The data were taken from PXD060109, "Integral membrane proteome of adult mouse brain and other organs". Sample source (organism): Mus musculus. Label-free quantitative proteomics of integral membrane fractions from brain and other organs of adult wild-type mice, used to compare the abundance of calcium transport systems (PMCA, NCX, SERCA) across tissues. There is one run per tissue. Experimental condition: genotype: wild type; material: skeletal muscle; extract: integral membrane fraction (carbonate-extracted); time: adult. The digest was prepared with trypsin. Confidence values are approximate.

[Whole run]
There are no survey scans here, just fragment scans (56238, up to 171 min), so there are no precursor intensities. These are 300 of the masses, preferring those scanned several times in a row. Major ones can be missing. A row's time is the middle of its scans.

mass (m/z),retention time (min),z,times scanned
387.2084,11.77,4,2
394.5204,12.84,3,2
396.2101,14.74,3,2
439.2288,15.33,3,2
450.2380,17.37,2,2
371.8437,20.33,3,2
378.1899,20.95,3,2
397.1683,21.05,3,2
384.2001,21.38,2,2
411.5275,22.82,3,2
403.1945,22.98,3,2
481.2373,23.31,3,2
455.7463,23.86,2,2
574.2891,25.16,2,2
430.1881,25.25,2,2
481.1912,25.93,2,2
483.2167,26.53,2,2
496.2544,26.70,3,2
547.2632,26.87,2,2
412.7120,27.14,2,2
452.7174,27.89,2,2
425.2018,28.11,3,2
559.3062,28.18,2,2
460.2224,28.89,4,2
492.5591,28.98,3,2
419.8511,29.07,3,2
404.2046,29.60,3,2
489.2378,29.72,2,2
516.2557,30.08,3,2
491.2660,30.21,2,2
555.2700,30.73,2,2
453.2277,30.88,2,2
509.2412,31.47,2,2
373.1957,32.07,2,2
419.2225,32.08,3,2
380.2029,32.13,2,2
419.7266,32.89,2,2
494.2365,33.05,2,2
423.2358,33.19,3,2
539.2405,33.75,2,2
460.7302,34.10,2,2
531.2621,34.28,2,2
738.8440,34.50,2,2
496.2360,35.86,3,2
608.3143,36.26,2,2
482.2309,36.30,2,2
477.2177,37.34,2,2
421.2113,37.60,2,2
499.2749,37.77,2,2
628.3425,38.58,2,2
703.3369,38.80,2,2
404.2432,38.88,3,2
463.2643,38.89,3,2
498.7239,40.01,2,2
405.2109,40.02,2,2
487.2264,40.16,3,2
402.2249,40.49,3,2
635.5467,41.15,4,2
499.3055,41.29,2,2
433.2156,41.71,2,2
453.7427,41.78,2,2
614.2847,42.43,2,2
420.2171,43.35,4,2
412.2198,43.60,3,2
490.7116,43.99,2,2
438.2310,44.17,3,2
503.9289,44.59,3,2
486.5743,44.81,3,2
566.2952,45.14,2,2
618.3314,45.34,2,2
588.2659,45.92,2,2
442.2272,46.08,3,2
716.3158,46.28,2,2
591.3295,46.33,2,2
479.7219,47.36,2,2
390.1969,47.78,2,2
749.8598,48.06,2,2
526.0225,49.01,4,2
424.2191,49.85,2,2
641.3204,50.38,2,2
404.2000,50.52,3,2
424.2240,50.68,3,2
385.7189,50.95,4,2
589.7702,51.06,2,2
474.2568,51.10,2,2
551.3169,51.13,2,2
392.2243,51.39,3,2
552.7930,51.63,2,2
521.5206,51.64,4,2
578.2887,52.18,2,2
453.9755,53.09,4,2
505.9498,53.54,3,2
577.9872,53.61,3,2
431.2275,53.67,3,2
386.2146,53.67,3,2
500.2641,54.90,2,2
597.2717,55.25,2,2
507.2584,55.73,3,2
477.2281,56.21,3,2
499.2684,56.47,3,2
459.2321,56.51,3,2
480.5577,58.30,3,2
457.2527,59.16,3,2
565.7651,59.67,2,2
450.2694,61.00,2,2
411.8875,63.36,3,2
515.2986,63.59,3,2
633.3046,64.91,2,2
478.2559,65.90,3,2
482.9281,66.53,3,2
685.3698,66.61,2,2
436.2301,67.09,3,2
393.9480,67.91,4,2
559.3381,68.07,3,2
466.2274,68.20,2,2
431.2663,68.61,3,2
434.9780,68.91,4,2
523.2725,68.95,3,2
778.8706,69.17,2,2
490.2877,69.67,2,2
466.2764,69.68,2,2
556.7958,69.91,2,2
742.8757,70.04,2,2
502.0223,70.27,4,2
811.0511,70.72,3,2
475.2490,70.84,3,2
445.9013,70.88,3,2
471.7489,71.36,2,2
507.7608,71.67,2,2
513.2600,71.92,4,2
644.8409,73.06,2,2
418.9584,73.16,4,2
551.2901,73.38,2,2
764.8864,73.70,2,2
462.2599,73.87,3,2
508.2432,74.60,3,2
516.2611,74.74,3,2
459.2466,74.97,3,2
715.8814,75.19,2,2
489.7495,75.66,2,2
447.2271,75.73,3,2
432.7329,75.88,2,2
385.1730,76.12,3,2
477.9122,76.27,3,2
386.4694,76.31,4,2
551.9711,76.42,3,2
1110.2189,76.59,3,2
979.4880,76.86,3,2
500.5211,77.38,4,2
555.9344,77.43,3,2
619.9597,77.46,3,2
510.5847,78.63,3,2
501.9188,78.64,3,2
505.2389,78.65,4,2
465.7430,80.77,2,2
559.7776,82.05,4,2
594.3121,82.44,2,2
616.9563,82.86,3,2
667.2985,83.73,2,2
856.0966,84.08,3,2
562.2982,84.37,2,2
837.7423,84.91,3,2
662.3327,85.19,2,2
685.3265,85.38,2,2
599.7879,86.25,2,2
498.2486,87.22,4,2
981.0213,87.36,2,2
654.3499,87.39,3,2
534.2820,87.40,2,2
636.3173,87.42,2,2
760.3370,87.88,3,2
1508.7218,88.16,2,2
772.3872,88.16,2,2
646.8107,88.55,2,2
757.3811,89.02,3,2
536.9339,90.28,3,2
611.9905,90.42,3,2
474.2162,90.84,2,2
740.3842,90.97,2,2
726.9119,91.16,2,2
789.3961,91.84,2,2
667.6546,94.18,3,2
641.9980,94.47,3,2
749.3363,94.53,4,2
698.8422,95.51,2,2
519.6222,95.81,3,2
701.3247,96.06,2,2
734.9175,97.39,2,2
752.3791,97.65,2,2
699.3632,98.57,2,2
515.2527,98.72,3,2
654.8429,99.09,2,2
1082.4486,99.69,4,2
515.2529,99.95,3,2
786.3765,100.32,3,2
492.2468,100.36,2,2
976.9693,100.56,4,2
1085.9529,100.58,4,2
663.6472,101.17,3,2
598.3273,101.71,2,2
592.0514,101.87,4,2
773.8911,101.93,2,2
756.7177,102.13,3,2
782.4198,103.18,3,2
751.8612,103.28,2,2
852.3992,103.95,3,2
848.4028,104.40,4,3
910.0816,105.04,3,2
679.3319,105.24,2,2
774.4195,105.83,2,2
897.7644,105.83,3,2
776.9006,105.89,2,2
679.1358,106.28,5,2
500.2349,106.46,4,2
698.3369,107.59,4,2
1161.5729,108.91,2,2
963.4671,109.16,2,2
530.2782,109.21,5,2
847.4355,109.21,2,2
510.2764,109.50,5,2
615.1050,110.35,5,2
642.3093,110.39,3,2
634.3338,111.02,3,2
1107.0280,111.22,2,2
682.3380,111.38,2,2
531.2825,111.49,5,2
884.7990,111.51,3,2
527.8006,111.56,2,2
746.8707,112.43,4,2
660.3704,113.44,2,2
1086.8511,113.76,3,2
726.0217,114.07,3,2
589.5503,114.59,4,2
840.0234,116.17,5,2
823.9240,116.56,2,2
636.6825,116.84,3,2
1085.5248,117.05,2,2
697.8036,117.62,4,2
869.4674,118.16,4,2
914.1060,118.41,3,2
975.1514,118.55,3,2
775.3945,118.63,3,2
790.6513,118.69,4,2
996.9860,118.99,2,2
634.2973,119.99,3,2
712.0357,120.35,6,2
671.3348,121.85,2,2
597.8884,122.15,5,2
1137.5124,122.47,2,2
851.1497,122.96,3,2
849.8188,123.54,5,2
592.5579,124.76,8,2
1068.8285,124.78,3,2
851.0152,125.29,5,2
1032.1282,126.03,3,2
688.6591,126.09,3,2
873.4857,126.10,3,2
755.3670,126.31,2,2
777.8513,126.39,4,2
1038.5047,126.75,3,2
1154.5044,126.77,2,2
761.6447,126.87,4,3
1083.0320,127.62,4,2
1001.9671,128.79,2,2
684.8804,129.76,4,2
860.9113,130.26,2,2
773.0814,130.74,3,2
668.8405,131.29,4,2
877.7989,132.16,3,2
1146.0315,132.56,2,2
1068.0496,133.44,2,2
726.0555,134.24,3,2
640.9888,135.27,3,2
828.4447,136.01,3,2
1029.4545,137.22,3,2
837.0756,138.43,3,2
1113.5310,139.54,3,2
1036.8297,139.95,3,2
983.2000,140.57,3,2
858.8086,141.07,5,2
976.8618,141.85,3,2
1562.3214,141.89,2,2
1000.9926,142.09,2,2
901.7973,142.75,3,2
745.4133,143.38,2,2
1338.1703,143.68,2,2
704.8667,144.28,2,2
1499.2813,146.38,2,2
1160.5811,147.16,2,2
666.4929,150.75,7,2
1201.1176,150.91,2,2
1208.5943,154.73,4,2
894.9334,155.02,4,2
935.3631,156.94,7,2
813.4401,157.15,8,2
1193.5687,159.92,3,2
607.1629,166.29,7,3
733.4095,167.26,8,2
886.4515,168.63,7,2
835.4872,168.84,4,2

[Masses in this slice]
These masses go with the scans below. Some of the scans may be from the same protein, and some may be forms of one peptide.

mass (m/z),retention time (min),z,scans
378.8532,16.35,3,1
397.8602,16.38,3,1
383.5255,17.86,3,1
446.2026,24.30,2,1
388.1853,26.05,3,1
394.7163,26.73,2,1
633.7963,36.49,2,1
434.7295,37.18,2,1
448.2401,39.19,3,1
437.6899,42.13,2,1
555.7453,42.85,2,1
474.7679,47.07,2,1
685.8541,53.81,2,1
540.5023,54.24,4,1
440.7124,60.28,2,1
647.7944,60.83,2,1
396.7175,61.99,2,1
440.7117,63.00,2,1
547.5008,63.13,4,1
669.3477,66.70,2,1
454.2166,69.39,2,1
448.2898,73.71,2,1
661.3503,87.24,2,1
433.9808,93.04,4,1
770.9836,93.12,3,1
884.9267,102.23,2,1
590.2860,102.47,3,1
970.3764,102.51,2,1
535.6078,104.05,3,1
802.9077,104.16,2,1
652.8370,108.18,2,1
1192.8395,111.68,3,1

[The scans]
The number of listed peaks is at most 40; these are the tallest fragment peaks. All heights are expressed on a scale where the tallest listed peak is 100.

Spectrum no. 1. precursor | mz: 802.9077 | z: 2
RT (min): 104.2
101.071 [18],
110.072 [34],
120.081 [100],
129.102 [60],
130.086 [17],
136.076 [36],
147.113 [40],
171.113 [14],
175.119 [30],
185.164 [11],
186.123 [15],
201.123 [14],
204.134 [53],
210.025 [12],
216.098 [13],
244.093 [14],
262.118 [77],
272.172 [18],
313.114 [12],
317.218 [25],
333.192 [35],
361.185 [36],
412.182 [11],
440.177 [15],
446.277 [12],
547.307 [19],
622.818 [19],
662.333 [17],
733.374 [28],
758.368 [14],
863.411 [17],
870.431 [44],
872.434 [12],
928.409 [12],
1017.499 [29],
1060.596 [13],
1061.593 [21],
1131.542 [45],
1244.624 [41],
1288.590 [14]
Marked peaks:
y1 +K: 147.113
y2 +G: 204.134
y3 +L: 317.218
y5 +TE: 547.307
y6 +D: 662.333
y7 +A: 733.374
y8 +H: 870.431
y9 +F: 1017.499
y10 +N: 1131.542
y11 +L: 1244.624
y11²⁺: 622.818
b3 +GGF: 262.118
b4 +V: 361.185
b8: 872.434
b12: 1288.590
y1-H2O: 129.102
y1-NH3: 130.086
y2-H2O: 186.123
a4: 333.192
LG internal: 171.113
imm. H: 110.072
imm. F: 120.081
Rank 1: GGFVLNFHADTELGK
How sure: 0.99

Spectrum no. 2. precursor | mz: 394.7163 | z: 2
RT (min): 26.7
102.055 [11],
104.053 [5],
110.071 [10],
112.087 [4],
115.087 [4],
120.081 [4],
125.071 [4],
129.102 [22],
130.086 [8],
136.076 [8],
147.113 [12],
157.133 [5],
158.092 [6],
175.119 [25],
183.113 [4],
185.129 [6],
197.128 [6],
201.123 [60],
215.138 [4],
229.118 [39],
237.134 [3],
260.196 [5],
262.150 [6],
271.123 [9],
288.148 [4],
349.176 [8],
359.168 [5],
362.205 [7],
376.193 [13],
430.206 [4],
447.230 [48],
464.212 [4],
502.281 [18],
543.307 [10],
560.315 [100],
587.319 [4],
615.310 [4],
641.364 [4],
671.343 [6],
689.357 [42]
Marked peaks:
y1 +R: 175.119
y2 +S: 262.150
y3 +N: 376.193
y4 +A: 447.230
y5 +I: 560.315
y6 +E: 689.357
b2 +VE: 229.118
y1-NH3: 158.092
y3-NH3: 359.168
y4-NH3: 430.206
y6-H2O: 671.343
a2: 201.123
IA-CO internal: 157.133
IA internal: 185.129
imm. E: 102.055
imm. R-NH3: 112.087
Rank 1: VEIANSR
How sure: 0.99

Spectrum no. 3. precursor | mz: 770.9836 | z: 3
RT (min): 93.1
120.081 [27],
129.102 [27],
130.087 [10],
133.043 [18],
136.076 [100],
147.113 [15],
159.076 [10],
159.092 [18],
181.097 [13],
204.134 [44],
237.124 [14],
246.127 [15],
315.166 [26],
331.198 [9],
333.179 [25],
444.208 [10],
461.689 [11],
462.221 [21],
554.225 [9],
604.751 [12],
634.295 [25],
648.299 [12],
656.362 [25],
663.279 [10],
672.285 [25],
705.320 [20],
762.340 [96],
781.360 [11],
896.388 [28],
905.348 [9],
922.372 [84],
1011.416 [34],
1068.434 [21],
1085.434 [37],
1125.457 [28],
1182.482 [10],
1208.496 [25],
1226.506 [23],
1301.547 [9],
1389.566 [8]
Marked peaks:
y1 +K: 147.113
y2 +G: 204.134
y3 +E: 333.179
y4 +E: 462.221
y5 +W: 648.299
y6 +G: 705.320
y7 +G: 762.340
y8 +C[Carbamidomethyl]: 922.372
y8²⁺: 461.689
y9 +Y: 1085.434
b2 +TG: 159.076
b6: 634.295
b7 +F: 781.360
b8 +D: 896.388
b9 +D: 1011.416
b10 +G: 1068.434
b11 +G: 1125.457
b12 +T: 1226.506
b13 +Y: 1389.566
y1-H2O: 129.102
y1-NH3: 130.087
y3-H2O: 315.166
y4-H2O: 444.208
y8-NH3: 905.348
b11-H2O²⁺: 554.225
b12-H2O: 1208.496
b12-H2O²⁺: 604.751
imm. F: 120.081
imm. C(cam): 133.043
imm. Y: 136.076
imm. W: 159.092
Rank 1: TGGRFDFDDGGTYC[Carbamidomethyl]GGWEEGK
How sure: 0.99

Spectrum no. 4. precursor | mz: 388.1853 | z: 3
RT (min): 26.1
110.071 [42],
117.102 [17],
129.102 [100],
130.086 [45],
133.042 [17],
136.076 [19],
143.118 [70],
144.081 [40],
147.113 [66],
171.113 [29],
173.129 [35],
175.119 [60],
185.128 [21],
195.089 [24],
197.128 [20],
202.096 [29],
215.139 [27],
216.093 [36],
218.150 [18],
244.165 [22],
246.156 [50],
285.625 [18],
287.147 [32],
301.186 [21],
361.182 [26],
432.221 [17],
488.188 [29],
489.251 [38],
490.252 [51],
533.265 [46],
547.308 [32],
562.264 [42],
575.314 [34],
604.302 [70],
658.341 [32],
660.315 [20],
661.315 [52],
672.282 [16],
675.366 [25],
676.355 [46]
Marked peaks:
y1 +K: 147.113
y2 +P: 244.165
y3 +G: 301.186
y5 +C[Carbamidomethyl]T: 562.264
b4²⁺: 216.093
y1-H2O: 129.102
y1-NH3: 130.086
imm. H: 110.071
imm. C(cam): 133.042
Rank 1: [Formyl]-AHGHGIC[Carbamidomethyl]TGPK
How sure: 0.40
Runners-up: [Formyl]-AHGHGLC[Carbamidomethyl]TGPK, probability 0.40; none of these, probability 0.20
Leucine and isoleucine cannot be told apart here.

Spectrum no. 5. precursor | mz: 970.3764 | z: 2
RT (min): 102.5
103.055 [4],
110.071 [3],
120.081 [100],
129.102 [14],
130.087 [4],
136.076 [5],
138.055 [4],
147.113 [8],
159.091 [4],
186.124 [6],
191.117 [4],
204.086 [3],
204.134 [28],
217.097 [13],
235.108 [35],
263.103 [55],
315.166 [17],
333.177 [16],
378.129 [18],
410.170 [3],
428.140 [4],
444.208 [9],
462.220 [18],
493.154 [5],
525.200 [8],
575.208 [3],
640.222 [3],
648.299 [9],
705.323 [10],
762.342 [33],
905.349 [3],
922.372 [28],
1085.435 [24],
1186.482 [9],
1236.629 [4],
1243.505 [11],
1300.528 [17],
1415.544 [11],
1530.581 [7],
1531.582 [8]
Relative to scan 3, this peptide measures about 371.19 Da lighter. The peaks in common include scan 3's y2, y3, y4, y5, y6, y7, y8 and y9. Shifted by that mass: scan 3's b6 to 263.103 (b2 here), b7 to 410.170 (b3 here), b8 to 525.200 (b4 here), b9 to 640.222 (b5 here).
Marked peaks:
y1 +K: 147.113
y2 +G: 204.134
y3 +E: 333.177
y4 +E: 462.220
y5 +W: 648.299
y6 +G: 705.323
y7 +G: 762.342
y8 +C[Carbamidomethyl]: 922.372
y9 +Y: 1085.435
y10 +T: 1186.482
y11 +G: 1243.505
y12 +G: 1300.528
y13 +D: 1415.544
y14 +D: 1530.581
b2 +FD: 263.103
b3 +F: 410.170
b4 +D: 525.200
b5 +D: 640.222
y1-H2O: 129.102
y1-NH3: 130.087
y2-H2O: 186.124
y3-H2O: 315.166
y4-H2O: 444.208
y8-NH3: 905.349
a2: 235.108
DFD internal: 378.129
DFDD internal: 493.154
imm. F: 120.081
imm. Y: 136.076
imm. W: 159.091
y14 isotope: 1531.582
Rank 1: FDFDDGGTYC[Carbamidomethyl]GGWEEGK
How sure: 0.99

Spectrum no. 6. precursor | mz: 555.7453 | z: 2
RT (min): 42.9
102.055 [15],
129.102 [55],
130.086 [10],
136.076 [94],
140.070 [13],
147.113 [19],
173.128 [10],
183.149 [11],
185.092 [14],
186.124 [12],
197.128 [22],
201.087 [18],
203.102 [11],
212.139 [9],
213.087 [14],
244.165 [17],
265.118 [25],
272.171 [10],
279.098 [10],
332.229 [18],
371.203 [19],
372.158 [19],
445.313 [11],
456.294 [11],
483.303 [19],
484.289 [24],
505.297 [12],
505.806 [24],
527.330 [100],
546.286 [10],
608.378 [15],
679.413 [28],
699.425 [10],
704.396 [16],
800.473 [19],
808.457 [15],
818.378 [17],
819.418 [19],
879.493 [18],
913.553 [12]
Marked peaks:
y1 +K: 147.113
y7: 818.378
y1-H2O: 129.102
y1-NH3: 130.086
a2: 265.118
imm. E: 102.055
imm. Y: 136.076
Rank 1: YEGEWANNK
How sure: 0.90

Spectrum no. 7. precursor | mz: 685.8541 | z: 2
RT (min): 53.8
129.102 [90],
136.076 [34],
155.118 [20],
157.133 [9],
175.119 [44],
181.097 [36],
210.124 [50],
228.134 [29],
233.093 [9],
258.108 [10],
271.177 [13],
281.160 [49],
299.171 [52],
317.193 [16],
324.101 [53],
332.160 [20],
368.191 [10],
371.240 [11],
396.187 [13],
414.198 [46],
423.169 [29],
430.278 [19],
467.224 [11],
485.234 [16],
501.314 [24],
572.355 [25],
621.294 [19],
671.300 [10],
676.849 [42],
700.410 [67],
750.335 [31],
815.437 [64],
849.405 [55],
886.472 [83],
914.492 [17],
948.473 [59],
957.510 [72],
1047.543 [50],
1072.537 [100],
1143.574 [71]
Marked peaks:
y1 +R: 175.119
y3 +AA: 317.193
y4 +L: 430.278
y5 +A: 501.314
y6 +A: 572.355
y7 +Q: 700.410
y8 +D: 815.437
y9 +A: 886.472
y10 +A: 957.510
y11 +D: 1072.537
y12 +A: 1143.574
b2 +[Formyl]-AK: 228.134
b3 +A: 299.171
b4 +D: 414.198
b5 +A: 485.234
b7 +AD: 671.300
b2-H2O: 210.124
b3-H2O: 281.160
b4-H2O: 396.187
b5-H2O: 467.224
a3: 271.177
parent-H2O²⁺: 676.849
ADA internal: 258.108
Rank 1: [Formyl]-AKADAADQAALAAR
How sure: 0.85
Runners-up: none of these, probability 0.15

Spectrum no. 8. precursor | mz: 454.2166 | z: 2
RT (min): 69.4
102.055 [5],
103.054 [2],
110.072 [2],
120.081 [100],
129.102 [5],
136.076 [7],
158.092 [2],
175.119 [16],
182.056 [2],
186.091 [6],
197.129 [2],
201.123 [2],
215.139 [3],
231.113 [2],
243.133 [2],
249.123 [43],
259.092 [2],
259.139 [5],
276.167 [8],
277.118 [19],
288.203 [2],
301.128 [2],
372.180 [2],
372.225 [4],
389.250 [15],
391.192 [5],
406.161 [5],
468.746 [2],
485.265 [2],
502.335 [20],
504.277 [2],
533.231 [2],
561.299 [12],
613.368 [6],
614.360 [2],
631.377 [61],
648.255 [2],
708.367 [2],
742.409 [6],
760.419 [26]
Marked peaks:
y1 +R: 175.119
y3 +SE: 391.192
y4 +I: 504.277
y5 +G: 561.299
y6 +F: 708.367
y1-NH3: 158.092
b2-H2O: 182.056
imm. E: 102.055
imm. F: 120.081
Rank 1: [Formyl]-NGFGISER
How sure: 0.70
Runners-up: none of these, probability 0.30

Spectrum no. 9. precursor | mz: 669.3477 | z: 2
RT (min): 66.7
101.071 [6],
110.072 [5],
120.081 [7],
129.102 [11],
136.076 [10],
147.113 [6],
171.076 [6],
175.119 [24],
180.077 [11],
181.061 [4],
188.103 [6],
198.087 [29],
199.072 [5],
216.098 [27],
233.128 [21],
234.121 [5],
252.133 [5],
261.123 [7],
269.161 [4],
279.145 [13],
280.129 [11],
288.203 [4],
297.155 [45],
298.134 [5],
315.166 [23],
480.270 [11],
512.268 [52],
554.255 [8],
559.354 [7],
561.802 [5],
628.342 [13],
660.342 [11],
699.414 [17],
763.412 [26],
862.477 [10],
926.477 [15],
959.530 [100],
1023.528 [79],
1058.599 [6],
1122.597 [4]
Marked peaks:
y1 +R: 175.119
y2 +I: 288.203
y5 +ATV: 559.354
y7 +GM[Oxidation]: 763.412
y8 +Y: 926.477
y9 +P: 1023.528
y9²⁺: 512.268
y10 +V: 1122.597
y10²⁺: 561.802
b2 +QS: 216.098
b3 +V: 315.166
y7-CH4SO: 699.414
y8-CH4SO: 862.477
y9-CH4SO: 959.530
y9-CH4SO²⁺: 480.270
y10-CH4SO: 1058.599
b2-H2O: 198.087
b2-NH3: 199.072
b3-H2O: 297.155
a1: 101.071
a2: 188.103
parent-H2O²⁺: 660.342
PY-CO internal: 233.128
PY internal: 261.123
imm. Y: 136.076
Rank 1: QSVPYGM[Oxidation]ATVIR
How sure: 0.99

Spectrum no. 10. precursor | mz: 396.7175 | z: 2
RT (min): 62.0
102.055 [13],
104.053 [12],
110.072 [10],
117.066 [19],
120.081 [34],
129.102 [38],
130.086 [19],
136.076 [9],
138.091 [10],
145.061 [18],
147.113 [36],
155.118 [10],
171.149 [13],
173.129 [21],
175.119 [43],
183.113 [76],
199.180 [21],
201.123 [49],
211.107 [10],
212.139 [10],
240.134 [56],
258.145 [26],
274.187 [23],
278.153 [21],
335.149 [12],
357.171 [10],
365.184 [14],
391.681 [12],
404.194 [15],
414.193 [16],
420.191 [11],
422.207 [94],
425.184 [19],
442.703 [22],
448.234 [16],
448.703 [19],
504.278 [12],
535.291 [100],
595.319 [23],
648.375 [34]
Marked peaks:
y1 +K: 147.113
y2 +M: 278.153
y3 +S: 365.184
y4 +G: 422.207
y5 +L: 535.291
y6 +L: 648.375
b2 +GS: 145.061
b3 +L: 258.145
y1-H2O: 129.102
y1-NH3: 130.086
y4-H2O: 404.194
b3-H2O: 240.134
a2: 117.066
SL-CO internal: 173.129
SL-H2O internal: 183.113
SL internal: 201.123
imm. M: 104.053
Rank 1: GSLLGSMK
How sure: 0.99

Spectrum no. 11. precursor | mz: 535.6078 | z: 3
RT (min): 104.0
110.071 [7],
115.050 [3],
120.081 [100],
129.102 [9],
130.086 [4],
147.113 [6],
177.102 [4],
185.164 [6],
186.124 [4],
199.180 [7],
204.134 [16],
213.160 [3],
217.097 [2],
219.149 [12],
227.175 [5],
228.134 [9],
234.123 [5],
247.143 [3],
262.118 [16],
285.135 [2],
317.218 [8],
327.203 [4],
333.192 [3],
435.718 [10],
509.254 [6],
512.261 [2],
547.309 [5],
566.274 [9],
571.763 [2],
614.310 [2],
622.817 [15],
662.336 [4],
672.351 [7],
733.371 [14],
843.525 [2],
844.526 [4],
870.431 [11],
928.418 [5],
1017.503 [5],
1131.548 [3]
The same neutral mass as scan 1, at another charge and at about the same time. Shared peaks include scan 1's y3, y5, y6, y7, y8, y9, y10 and y11²⁺.
Marked peaks:
y1 +K: 147.113
y2 +G: 204.134
y3 +L: 317.218
y5 +TE: 547.309
y6 +D: 662.336
y7 +A: 733.371
y8 +H: 870.431
y8²⁺: 435.718
y9 +F: 1017.503
y9²⁺: 509.254
y10 +N: 1131.548
y10²⁺: 566.274
y11²⁺ +L: 622.817
y12²⁺ +V: 672.351
b2 +GG: 115.050
b3 +F: 262.118
y1-H2O: 129.102
y1-NH3: 130.086
y2-H2O: 186.124
y11-NH3²⁺: 614.310
b11-NH3²⁺: 571.763
a3: 234.123
VL-CO internal: 185.164
VL internal: 213.160
FV-CO internal: 219.149
LN internal: 228.134
FV internal: 247.143
FH internal: 285.135
VLN internal: 327.203
LNFH internal: 512.261
imm. H: 110.071
imm. F: 120.081
Rank 1: GGFVLNFHADTELGK
How sure: 0.99

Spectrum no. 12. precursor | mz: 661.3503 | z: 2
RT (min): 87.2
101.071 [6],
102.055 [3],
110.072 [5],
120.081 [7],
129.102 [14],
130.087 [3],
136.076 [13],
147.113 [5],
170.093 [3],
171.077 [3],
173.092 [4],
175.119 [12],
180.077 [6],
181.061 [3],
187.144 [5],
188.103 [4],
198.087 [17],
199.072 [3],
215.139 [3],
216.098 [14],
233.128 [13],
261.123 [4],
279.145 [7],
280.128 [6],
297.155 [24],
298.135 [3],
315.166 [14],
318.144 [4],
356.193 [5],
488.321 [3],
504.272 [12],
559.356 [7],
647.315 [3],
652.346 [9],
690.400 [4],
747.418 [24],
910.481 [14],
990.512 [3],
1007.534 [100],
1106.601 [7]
Compared with scan 9, the neutral mass is about 15.99 Da lighter. Shared peaks include that scan's b2, b3, y1 and y5. Shifted by that mass, divided by the ion's charge: scan 9's y7 to 747.418, y8 to 910.481, y9 to 1007.534, y9²⁺ to 504.272, y10 to 1106.601.
Marked peaks:
y1 +R: 175.119
y4 +TVI: 488.321
y5 +A: 559.356
y6 +M: 690.400
y7 +G: 747.418
y8 +Y: 910.481
y9 +P: 1007.534
y9²⁺: 504.272
y10 +V: 1106.601
b2 +QS: 216.098
b3 +V: 315.166
y9-NH3: 990.512
b2-H2O: 198.087
b2-NH3: 199.072
b3-H2O: 297.155
a1: 101.071
a2: 188.103
parent-H2O²⁺: 652.346
AT internal: 173.092
PY-CO internal: 233.128
PY internal: 261.123
PYG internal: 318.144
imm. Y: 136.076
Rank 1: QSVPYGMATVIR
How sure: 0.99

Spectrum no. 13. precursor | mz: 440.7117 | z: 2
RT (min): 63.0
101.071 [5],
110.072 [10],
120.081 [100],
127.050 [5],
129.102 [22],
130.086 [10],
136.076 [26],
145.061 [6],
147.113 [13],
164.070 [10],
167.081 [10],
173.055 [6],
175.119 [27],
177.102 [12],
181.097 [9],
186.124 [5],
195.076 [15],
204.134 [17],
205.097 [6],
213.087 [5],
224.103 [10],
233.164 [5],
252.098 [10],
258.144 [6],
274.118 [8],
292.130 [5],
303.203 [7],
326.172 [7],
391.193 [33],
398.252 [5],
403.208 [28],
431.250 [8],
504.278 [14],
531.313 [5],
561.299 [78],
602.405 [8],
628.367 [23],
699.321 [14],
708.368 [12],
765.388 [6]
Marked peaks:
y1 +R: 175.119
y3 +SE: 391.193
y4 +I: 504.278
y5 +G: 561.299
y6 +F: 708.368
y7 +G: 765.388
b2 +N[Deamidated]G: 173.055
a2: 145.061
a3: 292.130
GF-CO internal: 177.102
GF internal: 205.097
GIS internal: 258.144
imm. F: 120.081
Rank 1: N[Deamidated]GFGISER
How sure: 0.99

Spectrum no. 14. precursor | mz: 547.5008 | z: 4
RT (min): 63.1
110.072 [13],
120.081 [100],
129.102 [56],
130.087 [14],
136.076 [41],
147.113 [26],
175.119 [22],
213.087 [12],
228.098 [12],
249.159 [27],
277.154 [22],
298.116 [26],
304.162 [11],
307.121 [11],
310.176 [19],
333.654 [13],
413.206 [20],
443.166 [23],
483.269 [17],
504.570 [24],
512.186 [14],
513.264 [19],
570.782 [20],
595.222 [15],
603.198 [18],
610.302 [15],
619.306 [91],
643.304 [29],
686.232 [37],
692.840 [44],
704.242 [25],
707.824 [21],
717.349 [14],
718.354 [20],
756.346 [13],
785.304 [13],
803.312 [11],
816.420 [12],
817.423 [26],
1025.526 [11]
Marked peaks:
y1 +K: 147.113
y2 +Y: 310.176
y9: 1025.526
y9²⁺: 513.264
y10²⁺ +D: 570.782
y11²⁺ +P: 619.306
y11³⁺: 413.206
y12²⁺ +F: 692.840
b4: 443.166
b5 +C[Carbamidomethyl]: 603.198
b6 +T: 704.242
b7 +V: 803.312
y1-H2O: 129.102
y1-NH3: 130.087
y11-H2O²⁺: 610.302
b6-H2O: 686.232
b7-H2O: 785.304
PD internal: 213.087
imm. H: 110.072
imm. F: 120.081
imm. Y: 136.076
Rank 1: [Formyl]-HGYGC[Carbamidomethyl]TVFPDGSKEEGKYK
How sure: 0.85
Runners-up: none of these, probability 0.15

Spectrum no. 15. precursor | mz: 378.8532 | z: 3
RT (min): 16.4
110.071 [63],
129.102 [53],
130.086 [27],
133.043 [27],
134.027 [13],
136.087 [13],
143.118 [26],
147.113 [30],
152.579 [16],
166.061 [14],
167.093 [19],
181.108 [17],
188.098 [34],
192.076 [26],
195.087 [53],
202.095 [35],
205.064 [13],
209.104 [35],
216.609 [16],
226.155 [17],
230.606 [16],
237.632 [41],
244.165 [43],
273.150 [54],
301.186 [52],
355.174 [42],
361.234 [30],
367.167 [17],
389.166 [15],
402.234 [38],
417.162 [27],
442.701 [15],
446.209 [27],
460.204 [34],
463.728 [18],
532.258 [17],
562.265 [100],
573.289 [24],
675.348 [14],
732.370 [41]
Marked peaks:
y1 +K: 147.113
y2 +P: 244.165
y3 +G: 301.186
y4 +T: 402.234
y5 +C[Carbamidomethyl]: 562.265
y6 +I: 675.348
y7 +G: 732.370
y9²⁺ +GH: 463.728
y10²⁺ +H: 532.258
y10³⁺: 355.174
b2 +AH: 209.104
b4²⁺ +GH: 202.095
b5 +G: 460.204
b5²⁺: 230.606
b6 +I: 573.289
b7²⁺ +C[Carbamidomethyl]: 367.167
y1-H2O: 129.102
y1-NH3: 130.086
y2-H2O: 226.155
a2: 181.108
HG-CO internal: 167.093
HG internal: 195.087
HGHG internal: 389.166
imm. H: 110.071
imm. C(cam): 133.043
Rank 1: AHGHGIC[Carbamidomethyl]TGPK
How sure: 0.50
Runners-up: AHGHGLC[Carbamidomethyl]TGPK, probability 0.50
Leucine and isoleucine cannot be told apart here.

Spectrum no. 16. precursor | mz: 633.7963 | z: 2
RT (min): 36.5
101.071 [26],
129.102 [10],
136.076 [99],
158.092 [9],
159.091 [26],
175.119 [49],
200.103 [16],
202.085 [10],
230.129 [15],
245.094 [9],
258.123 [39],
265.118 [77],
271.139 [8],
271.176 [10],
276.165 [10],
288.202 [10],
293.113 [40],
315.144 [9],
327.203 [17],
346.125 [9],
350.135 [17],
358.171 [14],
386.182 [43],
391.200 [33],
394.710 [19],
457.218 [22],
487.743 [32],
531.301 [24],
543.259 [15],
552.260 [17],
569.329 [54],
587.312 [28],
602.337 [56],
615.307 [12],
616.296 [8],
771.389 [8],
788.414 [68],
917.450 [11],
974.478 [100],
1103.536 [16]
Marked peaks:
y1 +R: 175.119
y4 +NNK: 531.301
y5 +A: 602.337
y6 +W: 788.414
y6²⁺: 394.710
y7 +E: 917.450
y8 +G: 974.478
y8²⁺: 487.743
y9²⁺ +E: 552.260
b2 +YE: 293.113
b3 +G: 350.135
y1-NH3: 158.092
y6-NH3: 771.389
y9-H2O²⁺: 543.259
a2: 265.118
WA-CO internal: 230.129
WA internal: 258.123
imm. Y: 136.076
imm. W: 159.091
Rank 1: YEGEWANNKR
How sure: 0.99

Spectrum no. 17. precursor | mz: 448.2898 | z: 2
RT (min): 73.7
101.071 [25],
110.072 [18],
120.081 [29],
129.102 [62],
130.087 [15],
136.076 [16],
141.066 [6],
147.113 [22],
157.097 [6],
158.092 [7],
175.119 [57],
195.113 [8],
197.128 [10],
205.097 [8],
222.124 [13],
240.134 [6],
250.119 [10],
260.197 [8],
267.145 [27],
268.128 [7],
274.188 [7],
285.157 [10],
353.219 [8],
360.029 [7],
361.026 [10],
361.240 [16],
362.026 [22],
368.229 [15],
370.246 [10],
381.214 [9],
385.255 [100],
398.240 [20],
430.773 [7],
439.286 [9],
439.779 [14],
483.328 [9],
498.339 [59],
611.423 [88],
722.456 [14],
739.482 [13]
Marked peaks:
y1 +R: 175.119
y3 +PI: 385.255
y4 +I: 498.339
y5 +L: 611.423
y6 +Q: 739.482
y6²⁺: 370.246
b1 +[Formyl]-K: 157.097
b2 +Q: 285.157
b3 +L: 398.240
y1-NH3: 158.092
y3-NH3: 368.229
y6-NH3: 722.456
b2-H2O: 267.145
b2-NH3: 268.128
b3-NH3: 381.214
a1: 129.102
parent-H2O²⁺: 439.286
parent-NH3²⁺: 439.779
imm. Q: 101.071
Rank 1: [Formyl]-KQLIPIR
How sure: 0.90

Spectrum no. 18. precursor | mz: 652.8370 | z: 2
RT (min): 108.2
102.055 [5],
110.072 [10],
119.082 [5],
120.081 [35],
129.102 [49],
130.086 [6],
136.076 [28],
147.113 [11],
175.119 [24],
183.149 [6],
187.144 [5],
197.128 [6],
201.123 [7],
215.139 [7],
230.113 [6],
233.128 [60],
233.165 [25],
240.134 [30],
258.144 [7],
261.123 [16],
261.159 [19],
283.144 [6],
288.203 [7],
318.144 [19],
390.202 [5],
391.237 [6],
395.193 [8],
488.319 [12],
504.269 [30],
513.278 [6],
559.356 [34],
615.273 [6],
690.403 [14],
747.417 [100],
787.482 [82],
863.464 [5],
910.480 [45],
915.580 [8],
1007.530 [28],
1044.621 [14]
Against scan 12, the neutral mass is about 17.03 Da lighter. The peaks in common include scan 12's y1, y4, y5, y6, y7, y8, y9 and y9²⁺.
Marked peaks:
y1 +R: 175.119
y2 +I: 288.203
y4 +TV: 488.319
y5 +A: 559.356
y6 +M: 690.403
y7 +G: 747.417
y8 +Y: 910.480
y9 +P: 1007.530
y9²⁺: 504.269
b4: 395.193
b6 +YG: 615.273
VP internal: 197.128
TV internal: 201.123
PY-CO internal: 233.128
PY internal: 261.123
PYG internal: 318.144
imm. Y: 136.076
Rank 1: [Gln->pyro-Glu]-QSVPYGMATVIR
How sure: 0.99

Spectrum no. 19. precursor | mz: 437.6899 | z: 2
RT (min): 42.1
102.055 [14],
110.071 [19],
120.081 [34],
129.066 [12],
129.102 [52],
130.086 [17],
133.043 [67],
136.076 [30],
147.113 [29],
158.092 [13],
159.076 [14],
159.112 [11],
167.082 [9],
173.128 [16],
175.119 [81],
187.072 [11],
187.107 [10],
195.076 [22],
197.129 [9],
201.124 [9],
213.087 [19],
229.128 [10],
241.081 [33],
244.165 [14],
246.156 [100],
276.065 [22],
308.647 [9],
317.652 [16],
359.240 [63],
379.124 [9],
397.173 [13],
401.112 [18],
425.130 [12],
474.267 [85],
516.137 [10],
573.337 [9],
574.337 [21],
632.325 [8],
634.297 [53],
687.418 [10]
Marked peaks:
y1 +R: 175.119
y2 +A: 246.156
y3 +I: 359.240
y4 +D: 474.267
y5 +C[Carbamidomethyl]: 634.297
y5²⁺: 317.652
b2 +[Gln->pyro-Glu]-QE: 241.081
b3 +C[Carbamidomethyl]: 401.112
b4 +D: 516.137
y1-NH3: 158.092
y2-NH3: 229.128
y5-H2O²⁺: 308.647
a2: 213.087
C[Carbamidomethyl]D internal: 276.065
imm. E: 102.055
imm. C(cam): 133.043
Rank 1: [Gln->pyro-Glu]-QEC[Carbamidomethyl]DIAR
How sure: 0.99

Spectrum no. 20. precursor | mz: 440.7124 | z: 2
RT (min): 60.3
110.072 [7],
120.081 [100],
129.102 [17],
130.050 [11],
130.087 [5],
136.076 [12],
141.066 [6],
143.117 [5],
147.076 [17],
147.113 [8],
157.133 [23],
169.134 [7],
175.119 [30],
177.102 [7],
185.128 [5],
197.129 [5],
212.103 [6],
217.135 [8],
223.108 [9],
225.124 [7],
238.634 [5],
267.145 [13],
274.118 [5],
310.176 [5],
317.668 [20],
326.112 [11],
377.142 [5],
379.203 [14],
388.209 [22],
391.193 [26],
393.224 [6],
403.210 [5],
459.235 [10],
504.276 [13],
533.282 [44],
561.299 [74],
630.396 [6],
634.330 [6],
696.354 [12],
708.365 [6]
The same precursor as scan 13, but 3 min earlier. Recurring here: that scan's y1, y3, y4, y5 and y6.
Marked peaks:
y1 +R: 175.119
y3 +SE: 391.193
y4 +I: 504.276
y5 +G: 561.299
y6 +F: 708.365
b4: 377.142
imm. F: 120.081
Rank 1: N[Deamidated]GFGISER
How sure: 0.98

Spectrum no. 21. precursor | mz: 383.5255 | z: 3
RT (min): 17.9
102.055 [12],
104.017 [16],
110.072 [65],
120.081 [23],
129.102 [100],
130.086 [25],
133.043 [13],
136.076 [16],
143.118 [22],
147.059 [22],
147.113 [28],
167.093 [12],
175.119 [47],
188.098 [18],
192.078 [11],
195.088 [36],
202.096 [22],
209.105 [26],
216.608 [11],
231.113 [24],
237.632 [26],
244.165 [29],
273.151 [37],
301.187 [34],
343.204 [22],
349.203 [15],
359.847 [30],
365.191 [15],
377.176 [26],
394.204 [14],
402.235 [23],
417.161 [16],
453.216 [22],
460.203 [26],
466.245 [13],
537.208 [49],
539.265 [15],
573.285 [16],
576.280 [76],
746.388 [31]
Marked peaks:
y1 +K: 147.113
y2 +P: 244.165
y3 +G: 301.187
y4 +T: 402.235
y5 +C[Propionamide]: 576.280
y7 +GI: 746.388
y10²⁺ +HGH: 539.265
y10³⁺: 359.847
b2 +AH: 209.105
b4²⁺ +GH: 202.096
b5 +G: 460.203
b6 +I: 573.285
y1-H2O: 129.102
y1-NH3: 130.086
GHGI internal: 365.191
imm. H: 110.072
Rank 1: AHGHGIC[Propionamide]TGPK
How sure: 0.45
Runners-up: AHGHGLC[Propionamide]TGPK, probability 0.45
Leucine and isoleucine cannot be told apart here.

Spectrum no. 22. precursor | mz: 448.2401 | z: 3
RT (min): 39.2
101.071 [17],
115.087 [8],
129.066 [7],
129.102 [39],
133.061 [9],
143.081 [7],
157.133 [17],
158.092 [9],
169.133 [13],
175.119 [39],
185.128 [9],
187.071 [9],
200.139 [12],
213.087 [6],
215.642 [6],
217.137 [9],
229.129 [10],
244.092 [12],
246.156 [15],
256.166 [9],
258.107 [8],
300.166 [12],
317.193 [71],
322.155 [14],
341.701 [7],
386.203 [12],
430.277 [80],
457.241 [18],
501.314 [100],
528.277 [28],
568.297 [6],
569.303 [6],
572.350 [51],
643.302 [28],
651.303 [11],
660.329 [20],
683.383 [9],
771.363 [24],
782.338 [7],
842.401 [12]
Compared with scan 7, this peptide measures about 28.00 Da lighter. The peaks in common include that scan's y1, y3, y4, y5 and y6. Shifted by that mass: that scan's b2 to 200.139, b4 to 386.203, b5 to 457.241, b7 to 643.302.
Marked peaks:
y1 +R: 175.119
y2 +A: 246.156
y3 +A: 317.193
y4 +L: 430.277
y4²⁺: 215.642
y5 +A: 501.314
y6 +A: 572.350
b2 +AK: 200.139
b4 +AD: 386.203
b5 +A: 457.241
b6 +A: 528.277
b7 +D: 643.302
b7²⁺: 322.155
b8 +Q: 771.363
b9 +A: 842.401
y1-NH3: 158.092
y2-NH3: 229.129
y3-NH3: 300.166
y7-NH3: 683.383
AA-CO internal: 115.087
AA internal: 143.081
AL-CO internal: 157.133
AL internal: 185.128
AD internal: 187.071
DQ internal: 244.092
AAL internal: 256.166
ADA internal: 258.107
imm. Q: 101.071
Rank 1: AKADAADQAALAAR
How sure: 0.98

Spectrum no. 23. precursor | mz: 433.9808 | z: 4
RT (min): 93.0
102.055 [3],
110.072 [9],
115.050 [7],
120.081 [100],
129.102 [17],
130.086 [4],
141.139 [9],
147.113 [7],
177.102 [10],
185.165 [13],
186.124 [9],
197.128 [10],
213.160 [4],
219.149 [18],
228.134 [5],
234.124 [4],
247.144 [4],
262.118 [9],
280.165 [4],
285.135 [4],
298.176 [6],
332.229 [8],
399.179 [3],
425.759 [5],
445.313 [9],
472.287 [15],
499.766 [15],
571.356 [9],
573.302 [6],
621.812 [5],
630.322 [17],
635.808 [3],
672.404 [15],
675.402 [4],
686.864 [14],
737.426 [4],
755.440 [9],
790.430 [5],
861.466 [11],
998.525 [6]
Against scan 11, this peptide measures about 128.09 Da heavier. Shared peaks include scan 11's b2, b3 and y1. Shifted by that mass: that scan's y2 to 332.229 (y3 here), y3 to 445.313 (y4 here), y5 to 675.402 (y6 here), y6 to 790.430 (y7 here), y7 to 861.466 (y8 here).
Marked peaks:
y1 +K: 147.113
y3 +GK: 332.229
y4 +L: 445.313
y6 +TE: 675.402
y7 +D: 790.430
y8 +A: 861.466
y9 +H: 998.525
y9²⁺: 499.766
y10²⁺ +F: 573.302
y11²⁺ +N: 630.322
y12²⁺ +L: 686.864
b2 +GG: 115.050
b3 +F: 262.118
y1-H2O: 129.102
y1-NH3: 130.086
y11-NH3²⁺: 621.812
a3: 234.124
VL-CO internal: 185.165
GK internal: 186.124
VL internal: 213.160
FV-CO internal: 219.149
LN internal: 228.134
FV internal: 247.144
FH internal: 285.135
NFH internal: 399.179
imm. E: 102.055
imm. H: 110.072
imm. F: 120.081
Rank 1: GGFVLNFHADTELGKK
How sure: 0.99

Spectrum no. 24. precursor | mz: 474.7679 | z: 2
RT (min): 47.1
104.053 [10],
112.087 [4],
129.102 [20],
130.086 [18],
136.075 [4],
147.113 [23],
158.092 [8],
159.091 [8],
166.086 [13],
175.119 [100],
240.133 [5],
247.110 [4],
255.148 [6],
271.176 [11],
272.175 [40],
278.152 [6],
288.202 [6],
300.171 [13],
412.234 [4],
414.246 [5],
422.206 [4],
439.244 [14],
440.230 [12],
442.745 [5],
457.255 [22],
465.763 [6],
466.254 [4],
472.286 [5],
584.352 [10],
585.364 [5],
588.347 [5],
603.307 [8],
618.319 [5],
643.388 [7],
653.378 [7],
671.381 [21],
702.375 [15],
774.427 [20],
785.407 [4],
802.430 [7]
Marked peaks: no assignments
Rank 1: no confident match

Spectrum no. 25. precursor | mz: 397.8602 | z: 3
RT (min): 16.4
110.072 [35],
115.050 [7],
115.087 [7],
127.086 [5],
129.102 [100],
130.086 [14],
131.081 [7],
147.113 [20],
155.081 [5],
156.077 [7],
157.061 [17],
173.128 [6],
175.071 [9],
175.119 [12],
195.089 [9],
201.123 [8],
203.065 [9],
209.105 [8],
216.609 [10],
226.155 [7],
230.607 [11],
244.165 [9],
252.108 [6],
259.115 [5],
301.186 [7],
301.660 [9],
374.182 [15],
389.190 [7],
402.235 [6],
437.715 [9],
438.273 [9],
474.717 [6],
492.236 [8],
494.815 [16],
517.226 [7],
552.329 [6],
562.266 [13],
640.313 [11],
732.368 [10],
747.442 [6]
Marked peaks:
y1 +K: 147.113
y2 +P: 244.165
y3 +G: 301.186
y4 +T: 402.235
y5 +C[Carbamidomethyl]: 562.266
y7 +GI: 732.368
y9²⁺ +GH[Carbamidomethyl]: 492.236
y10³⁺ +H: 374.182
b2 +AH: 209.105
b4²⁺ +GH[Carbamidomethyl]: 230.607
b5 +G: 517.226
b5²⁺: 259.115
b9²⁺: 474.717
y1-H2O: 129.102
y1-NH3: 130.086
y2-H2O: 226.155
imm. H: 110.072
Rank 1: AHGH[Carbamidomethyl]GIC[Carbamidomethyl]TGPK
How sure: 0.35
Runners-up: AHGH[Carbamidomethyl]GLC[Carbamidomethyl]TGPK, probability 0.35; none of these, probability 0.30
Leucine and isoleucine cannot be told apart here.

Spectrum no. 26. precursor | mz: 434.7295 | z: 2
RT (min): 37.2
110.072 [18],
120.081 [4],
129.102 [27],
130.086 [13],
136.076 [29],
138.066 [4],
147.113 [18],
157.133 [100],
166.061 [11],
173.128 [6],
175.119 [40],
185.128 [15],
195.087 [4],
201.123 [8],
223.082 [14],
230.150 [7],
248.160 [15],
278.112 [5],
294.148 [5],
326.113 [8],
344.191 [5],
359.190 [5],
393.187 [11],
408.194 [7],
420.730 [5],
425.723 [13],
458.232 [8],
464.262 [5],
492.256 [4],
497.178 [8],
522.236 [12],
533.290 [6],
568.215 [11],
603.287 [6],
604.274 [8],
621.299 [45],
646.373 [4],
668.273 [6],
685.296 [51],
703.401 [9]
Marked peaks:
y1 +K: 147.113
y2 +T: 248.160
y5 +GVE: 533.290
y6 +L: 646.373
y7 +G: 703.401
b1 +[Formyl]-H: 166.061
b2 +G: 223.082
b4 +LG: 393.187
b5 +V: 492.256
b6 +E: 621.299
y1-H2O: 129.102
y1-NH3: 130.086
y2-H2O: 230.150
y3-H2O: 359.190
b6-H2O: 603.287
a1: 138.066
a2: 195.087
a5: 464.262
parent-H2O²⁺: 425.723
imm. H: 110.072
Rank 1: [Formyl]-HGLGVETK
How sure: 0.85
Runners-up: none of these, probability 0.15

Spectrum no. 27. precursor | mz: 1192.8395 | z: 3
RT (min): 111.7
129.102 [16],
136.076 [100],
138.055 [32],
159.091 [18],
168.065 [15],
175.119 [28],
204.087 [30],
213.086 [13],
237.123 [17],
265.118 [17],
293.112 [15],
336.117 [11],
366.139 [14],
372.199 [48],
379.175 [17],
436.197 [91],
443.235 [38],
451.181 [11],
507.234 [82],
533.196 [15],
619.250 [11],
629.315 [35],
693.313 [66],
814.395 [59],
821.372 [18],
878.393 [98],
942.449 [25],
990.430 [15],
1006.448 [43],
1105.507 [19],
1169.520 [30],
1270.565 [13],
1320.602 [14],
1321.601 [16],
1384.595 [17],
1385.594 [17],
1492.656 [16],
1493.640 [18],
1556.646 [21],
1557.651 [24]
Marked peaks:
y1 +R: 175.119
y3 +GM[Oxidation]: 379.175
y4 +G: 436.197
y5 +A: 507.234
y6 +W: 693.313
y7 +Q: 821.372
y8 +G: 878.393
y9 +Q: 1006.448
y10 +Y: 1169.520
y11 +T: 1270.565
y13 +GG: 1384.595
y15 +GD: 1556.646
b2 +YE: 293.112
b4 +GT: 451.181
y4-CH4SO: 372.199
y5-CH4SO: 443.235
y6-CH4SO: 629.315
y8-CH4SO: 814.395
y9-CH4SO: 942.449
y13-CH4SO: 1320.602
y15-CH4SO: 1492.656
b5-H2O: 619.250
b9-H2O: 990.430
a2: 265.118
DGY internal: 336.117
imm. Y: 136.076
imm. W: 159.091
y13-CH4SO isotope: 1321.601
y13 isotope: 1385.594
y15 isotope: 1557.651
Rank 1: YEGTWSNGLQDGYGVETYGDGGTYQGQWAGGM[Oxidation]R
How sure: 0.90

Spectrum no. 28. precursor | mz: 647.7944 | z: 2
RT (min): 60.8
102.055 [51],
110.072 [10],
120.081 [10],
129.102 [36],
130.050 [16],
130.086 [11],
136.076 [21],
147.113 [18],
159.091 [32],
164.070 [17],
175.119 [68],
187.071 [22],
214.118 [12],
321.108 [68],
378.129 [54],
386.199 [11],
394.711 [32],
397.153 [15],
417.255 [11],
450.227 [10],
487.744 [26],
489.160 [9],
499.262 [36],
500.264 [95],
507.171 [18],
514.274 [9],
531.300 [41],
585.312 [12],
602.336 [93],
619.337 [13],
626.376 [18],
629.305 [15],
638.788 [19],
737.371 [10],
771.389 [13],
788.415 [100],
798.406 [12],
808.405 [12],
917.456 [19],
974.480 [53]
Against scan 16, the neutral mass is about 28.00 Da heavier. Shared peaks include scan 16's y1, y4, y5, y6, y6²⁺, y7, y8 and y8²⁺. Moved by the same mass: that scan's b2 to 321.108, b3 to 378.129.
Marked peaks:
y1 +R: 175.119
y3 +NK: 417.255
y4 +N: 531.300
y5 +A: 602.336
y6 +W: 788.415
y6²⁺: 394.711
y7 +E: 917.456
y8 +G: 974.480
y8²⁺: 487.744
b2 +[Formyl]-YE: 321.108
b3 +G: 378.129
b4 +E: 507.171
y4-NH3: 514.274
y5-NH3: 585.312
y6-NH3: 771.389
y6-NH3²⁺: 386.199
y7-H2O²⁺: 450.227
b4-H2O: 489.160
a1: 164.070
parent-H2O²⁺: 638.788
EG internal: 187.071
imm. E: 102.055
imm. Y: 136.076
imm. W: 159.091
Rank 1: [Formyl]-YEGEWANNKR
How sure: 0.85
Runners-up: none of these, probability 0.15

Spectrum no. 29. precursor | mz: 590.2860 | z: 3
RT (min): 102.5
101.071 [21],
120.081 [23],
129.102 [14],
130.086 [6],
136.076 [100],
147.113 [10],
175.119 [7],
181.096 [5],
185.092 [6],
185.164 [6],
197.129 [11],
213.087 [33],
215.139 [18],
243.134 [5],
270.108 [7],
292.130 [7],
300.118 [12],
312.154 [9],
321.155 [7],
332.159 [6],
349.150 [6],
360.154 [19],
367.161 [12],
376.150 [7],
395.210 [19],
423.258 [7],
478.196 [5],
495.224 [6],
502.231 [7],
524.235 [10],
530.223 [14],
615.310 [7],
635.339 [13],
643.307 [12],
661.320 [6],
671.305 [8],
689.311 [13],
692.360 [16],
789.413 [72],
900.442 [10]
Marked peaks:
y1 +K: 147.113
y3 +YI: 423.258
y5 +PD: 635.339
y6 +G: 692.360
y7 +P: 789.413
y7²⁺: 395.210
b2 +EL: 243.134
b6: 689.311
y1-H2O: 129.102
y1-NH3: 130.086
y8-NH3: 900.442
b3-H2O: 312.154
b5-H2O: 524.235
b6-H2O: 671.305
a2: 215.139
a6: 661.320
SP internal: 185.092
PD internal: 213.087
GPD internal: 270.108
YQ internal: 292.130
SPD internal: 300.118
PDF internal: 360.154
PGPD internal: 367.161
PDY internal: 376.150
PGPDY internal: 530.223
PGPDYI internal: 643.307
imm. Q: 101.071
imm. F: 120.081
imm. Y: 136.076
Rank 1: ELSPDFYQPGPDYIK
How sure: 0.99

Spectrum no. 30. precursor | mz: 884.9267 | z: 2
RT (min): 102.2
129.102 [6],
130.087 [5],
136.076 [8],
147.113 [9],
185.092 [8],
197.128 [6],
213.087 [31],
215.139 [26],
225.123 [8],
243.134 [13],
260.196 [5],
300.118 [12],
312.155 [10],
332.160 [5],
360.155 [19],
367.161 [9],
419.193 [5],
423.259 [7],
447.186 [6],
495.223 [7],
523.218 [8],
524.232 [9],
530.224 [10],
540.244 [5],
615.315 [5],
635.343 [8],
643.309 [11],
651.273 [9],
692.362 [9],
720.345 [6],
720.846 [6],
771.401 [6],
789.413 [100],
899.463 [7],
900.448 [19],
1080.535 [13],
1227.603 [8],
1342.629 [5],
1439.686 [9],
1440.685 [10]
Same neutral mass as scan 29, at another charge and at about the same time. Shared peaks include that scan's b2, y1, y3, y5, y6 and y7.
Marked peaks:
y1 +K: 147.113
y2 +I: 260.196
y3 +Y: 423.259
y5 +PD: 635.343
y6 +G: 692.362
y7 +P: 789.413
y9 +YQ: 1080.535
y10 +F: 1227.603
y11 +D: 1342.629
y12 +P: 1439.686
y12²⁺: 720.345
b2 +EL: 243.134
y1-H2O: 129.102
y1-NH3: 130.087
y7-H2O: 771.401
y8-H2O: 899.463
y8-NH3: 900.448
b2-H2O: 225.123
b3-H2O: 312.155
b5-H2O: 524.232
a2: 215.139
SP internal: 185.092
PD internal: 213.087
SPD internal: 300.118
PDF internal: 360.155
PGPD internal: 367.161
SPDF internal: 447.186
PDFY internal: 523.218
PGPDY internal: 530.224
PGPDYI internal: 643.309
PDFYQ internal: 651.273
imm. Y: 136.076
y12²⁺ isotope: 720.846
y12 isotope: 1440.685
Rank 1: ELSPDFYQPGPDYIK
How sure: 0.99

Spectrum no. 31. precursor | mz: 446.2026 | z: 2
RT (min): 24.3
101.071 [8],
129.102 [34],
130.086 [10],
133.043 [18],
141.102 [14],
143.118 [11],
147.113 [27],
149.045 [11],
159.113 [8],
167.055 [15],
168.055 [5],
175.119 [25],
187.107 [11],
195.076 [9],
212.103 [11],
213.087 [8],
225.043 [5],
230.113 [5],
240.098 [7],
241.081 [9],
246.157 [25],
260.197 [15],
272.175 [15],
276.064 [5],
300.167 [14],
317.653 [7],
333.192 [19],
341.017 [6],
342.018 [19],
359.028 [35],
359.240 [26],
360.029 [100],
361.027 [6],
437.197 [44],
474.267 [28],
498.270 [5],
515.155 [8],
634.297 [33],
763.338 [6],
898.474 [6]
Against scan 19, this peptide measures about 17.03 Da heavier. The peaks in common include scan 19's y1, y2, y3, y4, y5 and y5²⁺.
Marked peaks:
y1 +R: 175.119
y2 +A: 246.157
y3 +I: 359.240
y4 +D: 474.267
y5 +C[Carbamidomethyl]: 634.297
y5²⁺: 317.653
y6 +E: 763.338
b2-H2O: 240.098
b2-NH3: 241.081
b4-H2O: 515.155
a1: 101.071
a2: 230.113
parent-H2O²⁺: 437.197
imm. C(cam): 133.043
Rank 1: QEC[Carbamidomethyl]DIAR
How sure: 0.99

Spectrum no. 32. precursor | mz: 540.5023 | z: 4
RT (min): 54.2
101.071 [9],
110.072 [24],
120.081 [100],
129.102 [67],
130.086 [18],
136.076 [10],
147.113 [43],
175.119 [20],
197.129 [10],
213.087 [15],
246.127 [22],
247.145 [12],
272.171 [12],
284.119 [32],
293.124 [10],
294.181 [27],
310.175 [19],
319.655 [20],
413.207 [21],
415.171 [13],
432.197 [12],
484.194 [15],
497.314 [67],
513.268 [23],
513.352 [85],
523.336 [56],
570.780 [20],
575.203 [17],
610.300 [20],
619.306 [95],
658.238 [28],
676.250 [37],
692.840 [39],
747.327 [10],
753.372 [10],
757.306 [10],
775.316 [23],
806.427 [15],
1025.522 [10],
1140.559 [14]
Against scan 14, this peptide measures about 27.99 Da lighter. Recurring here: that scan's y1, y2, y9, y9²⁺, y10²⁺, y11²⁺, y11³⁺ and y12²⁺. Shifted by that mass: that scan's b4 to 415.171, b5 to 575.203, b6 to 676.250, b7 to 775.316.
Marked peaks:
y1 +K: 147.113
y2 +Y: 310.175
y6: 753.372
y9 +GSK: 1025.522
y9²⁺: 513.268
y10 +D: 1140.559
y10²⁺: 570.780
y11²⁺ +P: 619.306
y11³⁺: 413.207
y12²⁺ +F: 692.840
b4: 415.171
b5 +C[Carbamidomethyl]: 575.203
b6 +T: 676.250
b7 +V: 775.316
y1-H2O: 129.102
y1-NH3: 130.086
y11-H2O²⁺: 610.300
b6-H2O: 658.238
b7-H2O: 757.306
a7: 747.327
PD internal: 213.087
VF internal: 247.145
imm. H: 110.072
imm. F: 120.081
imm. Y: 136.076
Rank 1: HGYGC[Carbamidomethyl]TVFPDGSKEEGKYK
How sure: 0.99

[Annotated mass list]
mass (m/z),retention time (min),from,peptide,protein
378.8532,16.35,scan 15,AHGHGIC[Carbamidomethyl]TGPK (I or L uncertain),Jph1 (or a close relative)
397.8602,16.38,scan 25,AHGH[Carbamidomethyl]GIC[Carbamidomethyl]TGPK (only a guess),"Jph1 (or a close relative), if the peptide is right"
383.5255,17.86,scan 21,AHGHGIC[Propionamide]TGPK (I or L uncertain),Jph1 (or a close relative)
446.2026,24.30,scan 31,QEC[Carbamidomethyl]DIAR,Jph1
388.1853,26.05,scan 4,[Formyl]-AHGHGIC[Carbamidomethyl]TGPK (only a guess),"Jph1 (or a close relative), if the peptide is right"
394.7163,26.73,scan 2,VEIANSR,Jph1
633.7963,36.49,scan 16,YEGEWANNKR,Jph1
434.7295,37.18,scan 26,[Formyl]-HGLGVETK,Jph1
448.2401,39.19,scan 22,AKADAADQAALAAR,Jph1
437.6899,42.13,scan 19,[Gln->pyro-Glu]-QEC[Carbamidomethyl]DIAR,Jph1
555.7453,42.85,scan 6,YEGEWANNK,Jph1
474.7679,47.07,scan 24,unlabelled,-
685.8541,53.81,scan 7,[Formyl]-AKADAADQAALAAR,Jph1
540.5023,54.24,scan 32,HGYGC[Carbamidomethyl]TVFPDGSKEEGKYK,Jph1
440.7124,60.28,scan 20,N[Deamidated]GFGISER,Jph1
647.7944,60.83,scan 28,[Formyl]-YEGEWANNKR,Jph1
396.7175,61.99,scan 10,GSLLGSMK,Jph1
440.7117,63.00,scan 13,N[Deamidated]GFGISER,Jph1
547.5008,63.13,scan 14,[Formyl]-HGYGC[Carbamidomethyl]TVFPDGSKEEGKYK,Jph1
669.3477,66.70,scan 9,QSVPYGM[Oxidation]ATVIR,Jph1
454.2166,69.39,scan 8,[Formyl]-NGFGISER (uncertain),"Jph1, if the peptide is right"
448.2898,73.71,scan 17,[Formyl]-KQLIPIR,Jph1
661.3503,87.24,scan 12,QSVPYGMATVIR,Jph1
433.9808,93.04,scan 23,GGFVLNFHADTELGKK,Jph1
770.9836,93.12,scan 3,TGGRFDFDDGGTYC[Carbamidomethyl]GGWEEGK,Jph1
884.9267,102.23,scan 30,ELSPDFYQPGPDYIK,Jph1
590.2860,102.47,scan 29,ELSPDFYQPGPDYIK,Jph1
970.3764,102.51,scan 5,FDFDDGGTYC[Carbamidomethyl]GGWEEGK,Jph1
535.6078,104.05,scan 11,GGFVLNFHADTELGK,Jph1
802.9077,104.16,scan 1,GGFVLNFHADTELGK,Jph1
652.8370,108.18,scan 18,[Gln->pyro-Glu]-QSVPYGMATVIR,Jph1
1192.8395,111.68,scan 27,YEGTWSNGLQDGYGVETYGDGGTYQGQWAGGM[Oxidation]R,Jph1

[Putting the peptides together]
- Scans 1, 2, 3, 5, 6, 7, 9, 10, 11, 12, 13, 14, 15, 16, 17, 18, 19, 20, 21, 22, 23, 26, 27, 28, 29, 30, 31 and 32: 18 peptides of Junctophilin-1 (Jph1, Q9ET80). These scans cover residues 2-33, 70-77, 106-138, 145-156, 192-207, 215-222, 291-298, 304-332, 342-348, 374-380, 386-406 and 411-425 of its 660 residues. 1 of the peptides could also come from a close relative. Scans 4, 8 and 25 may belong here too.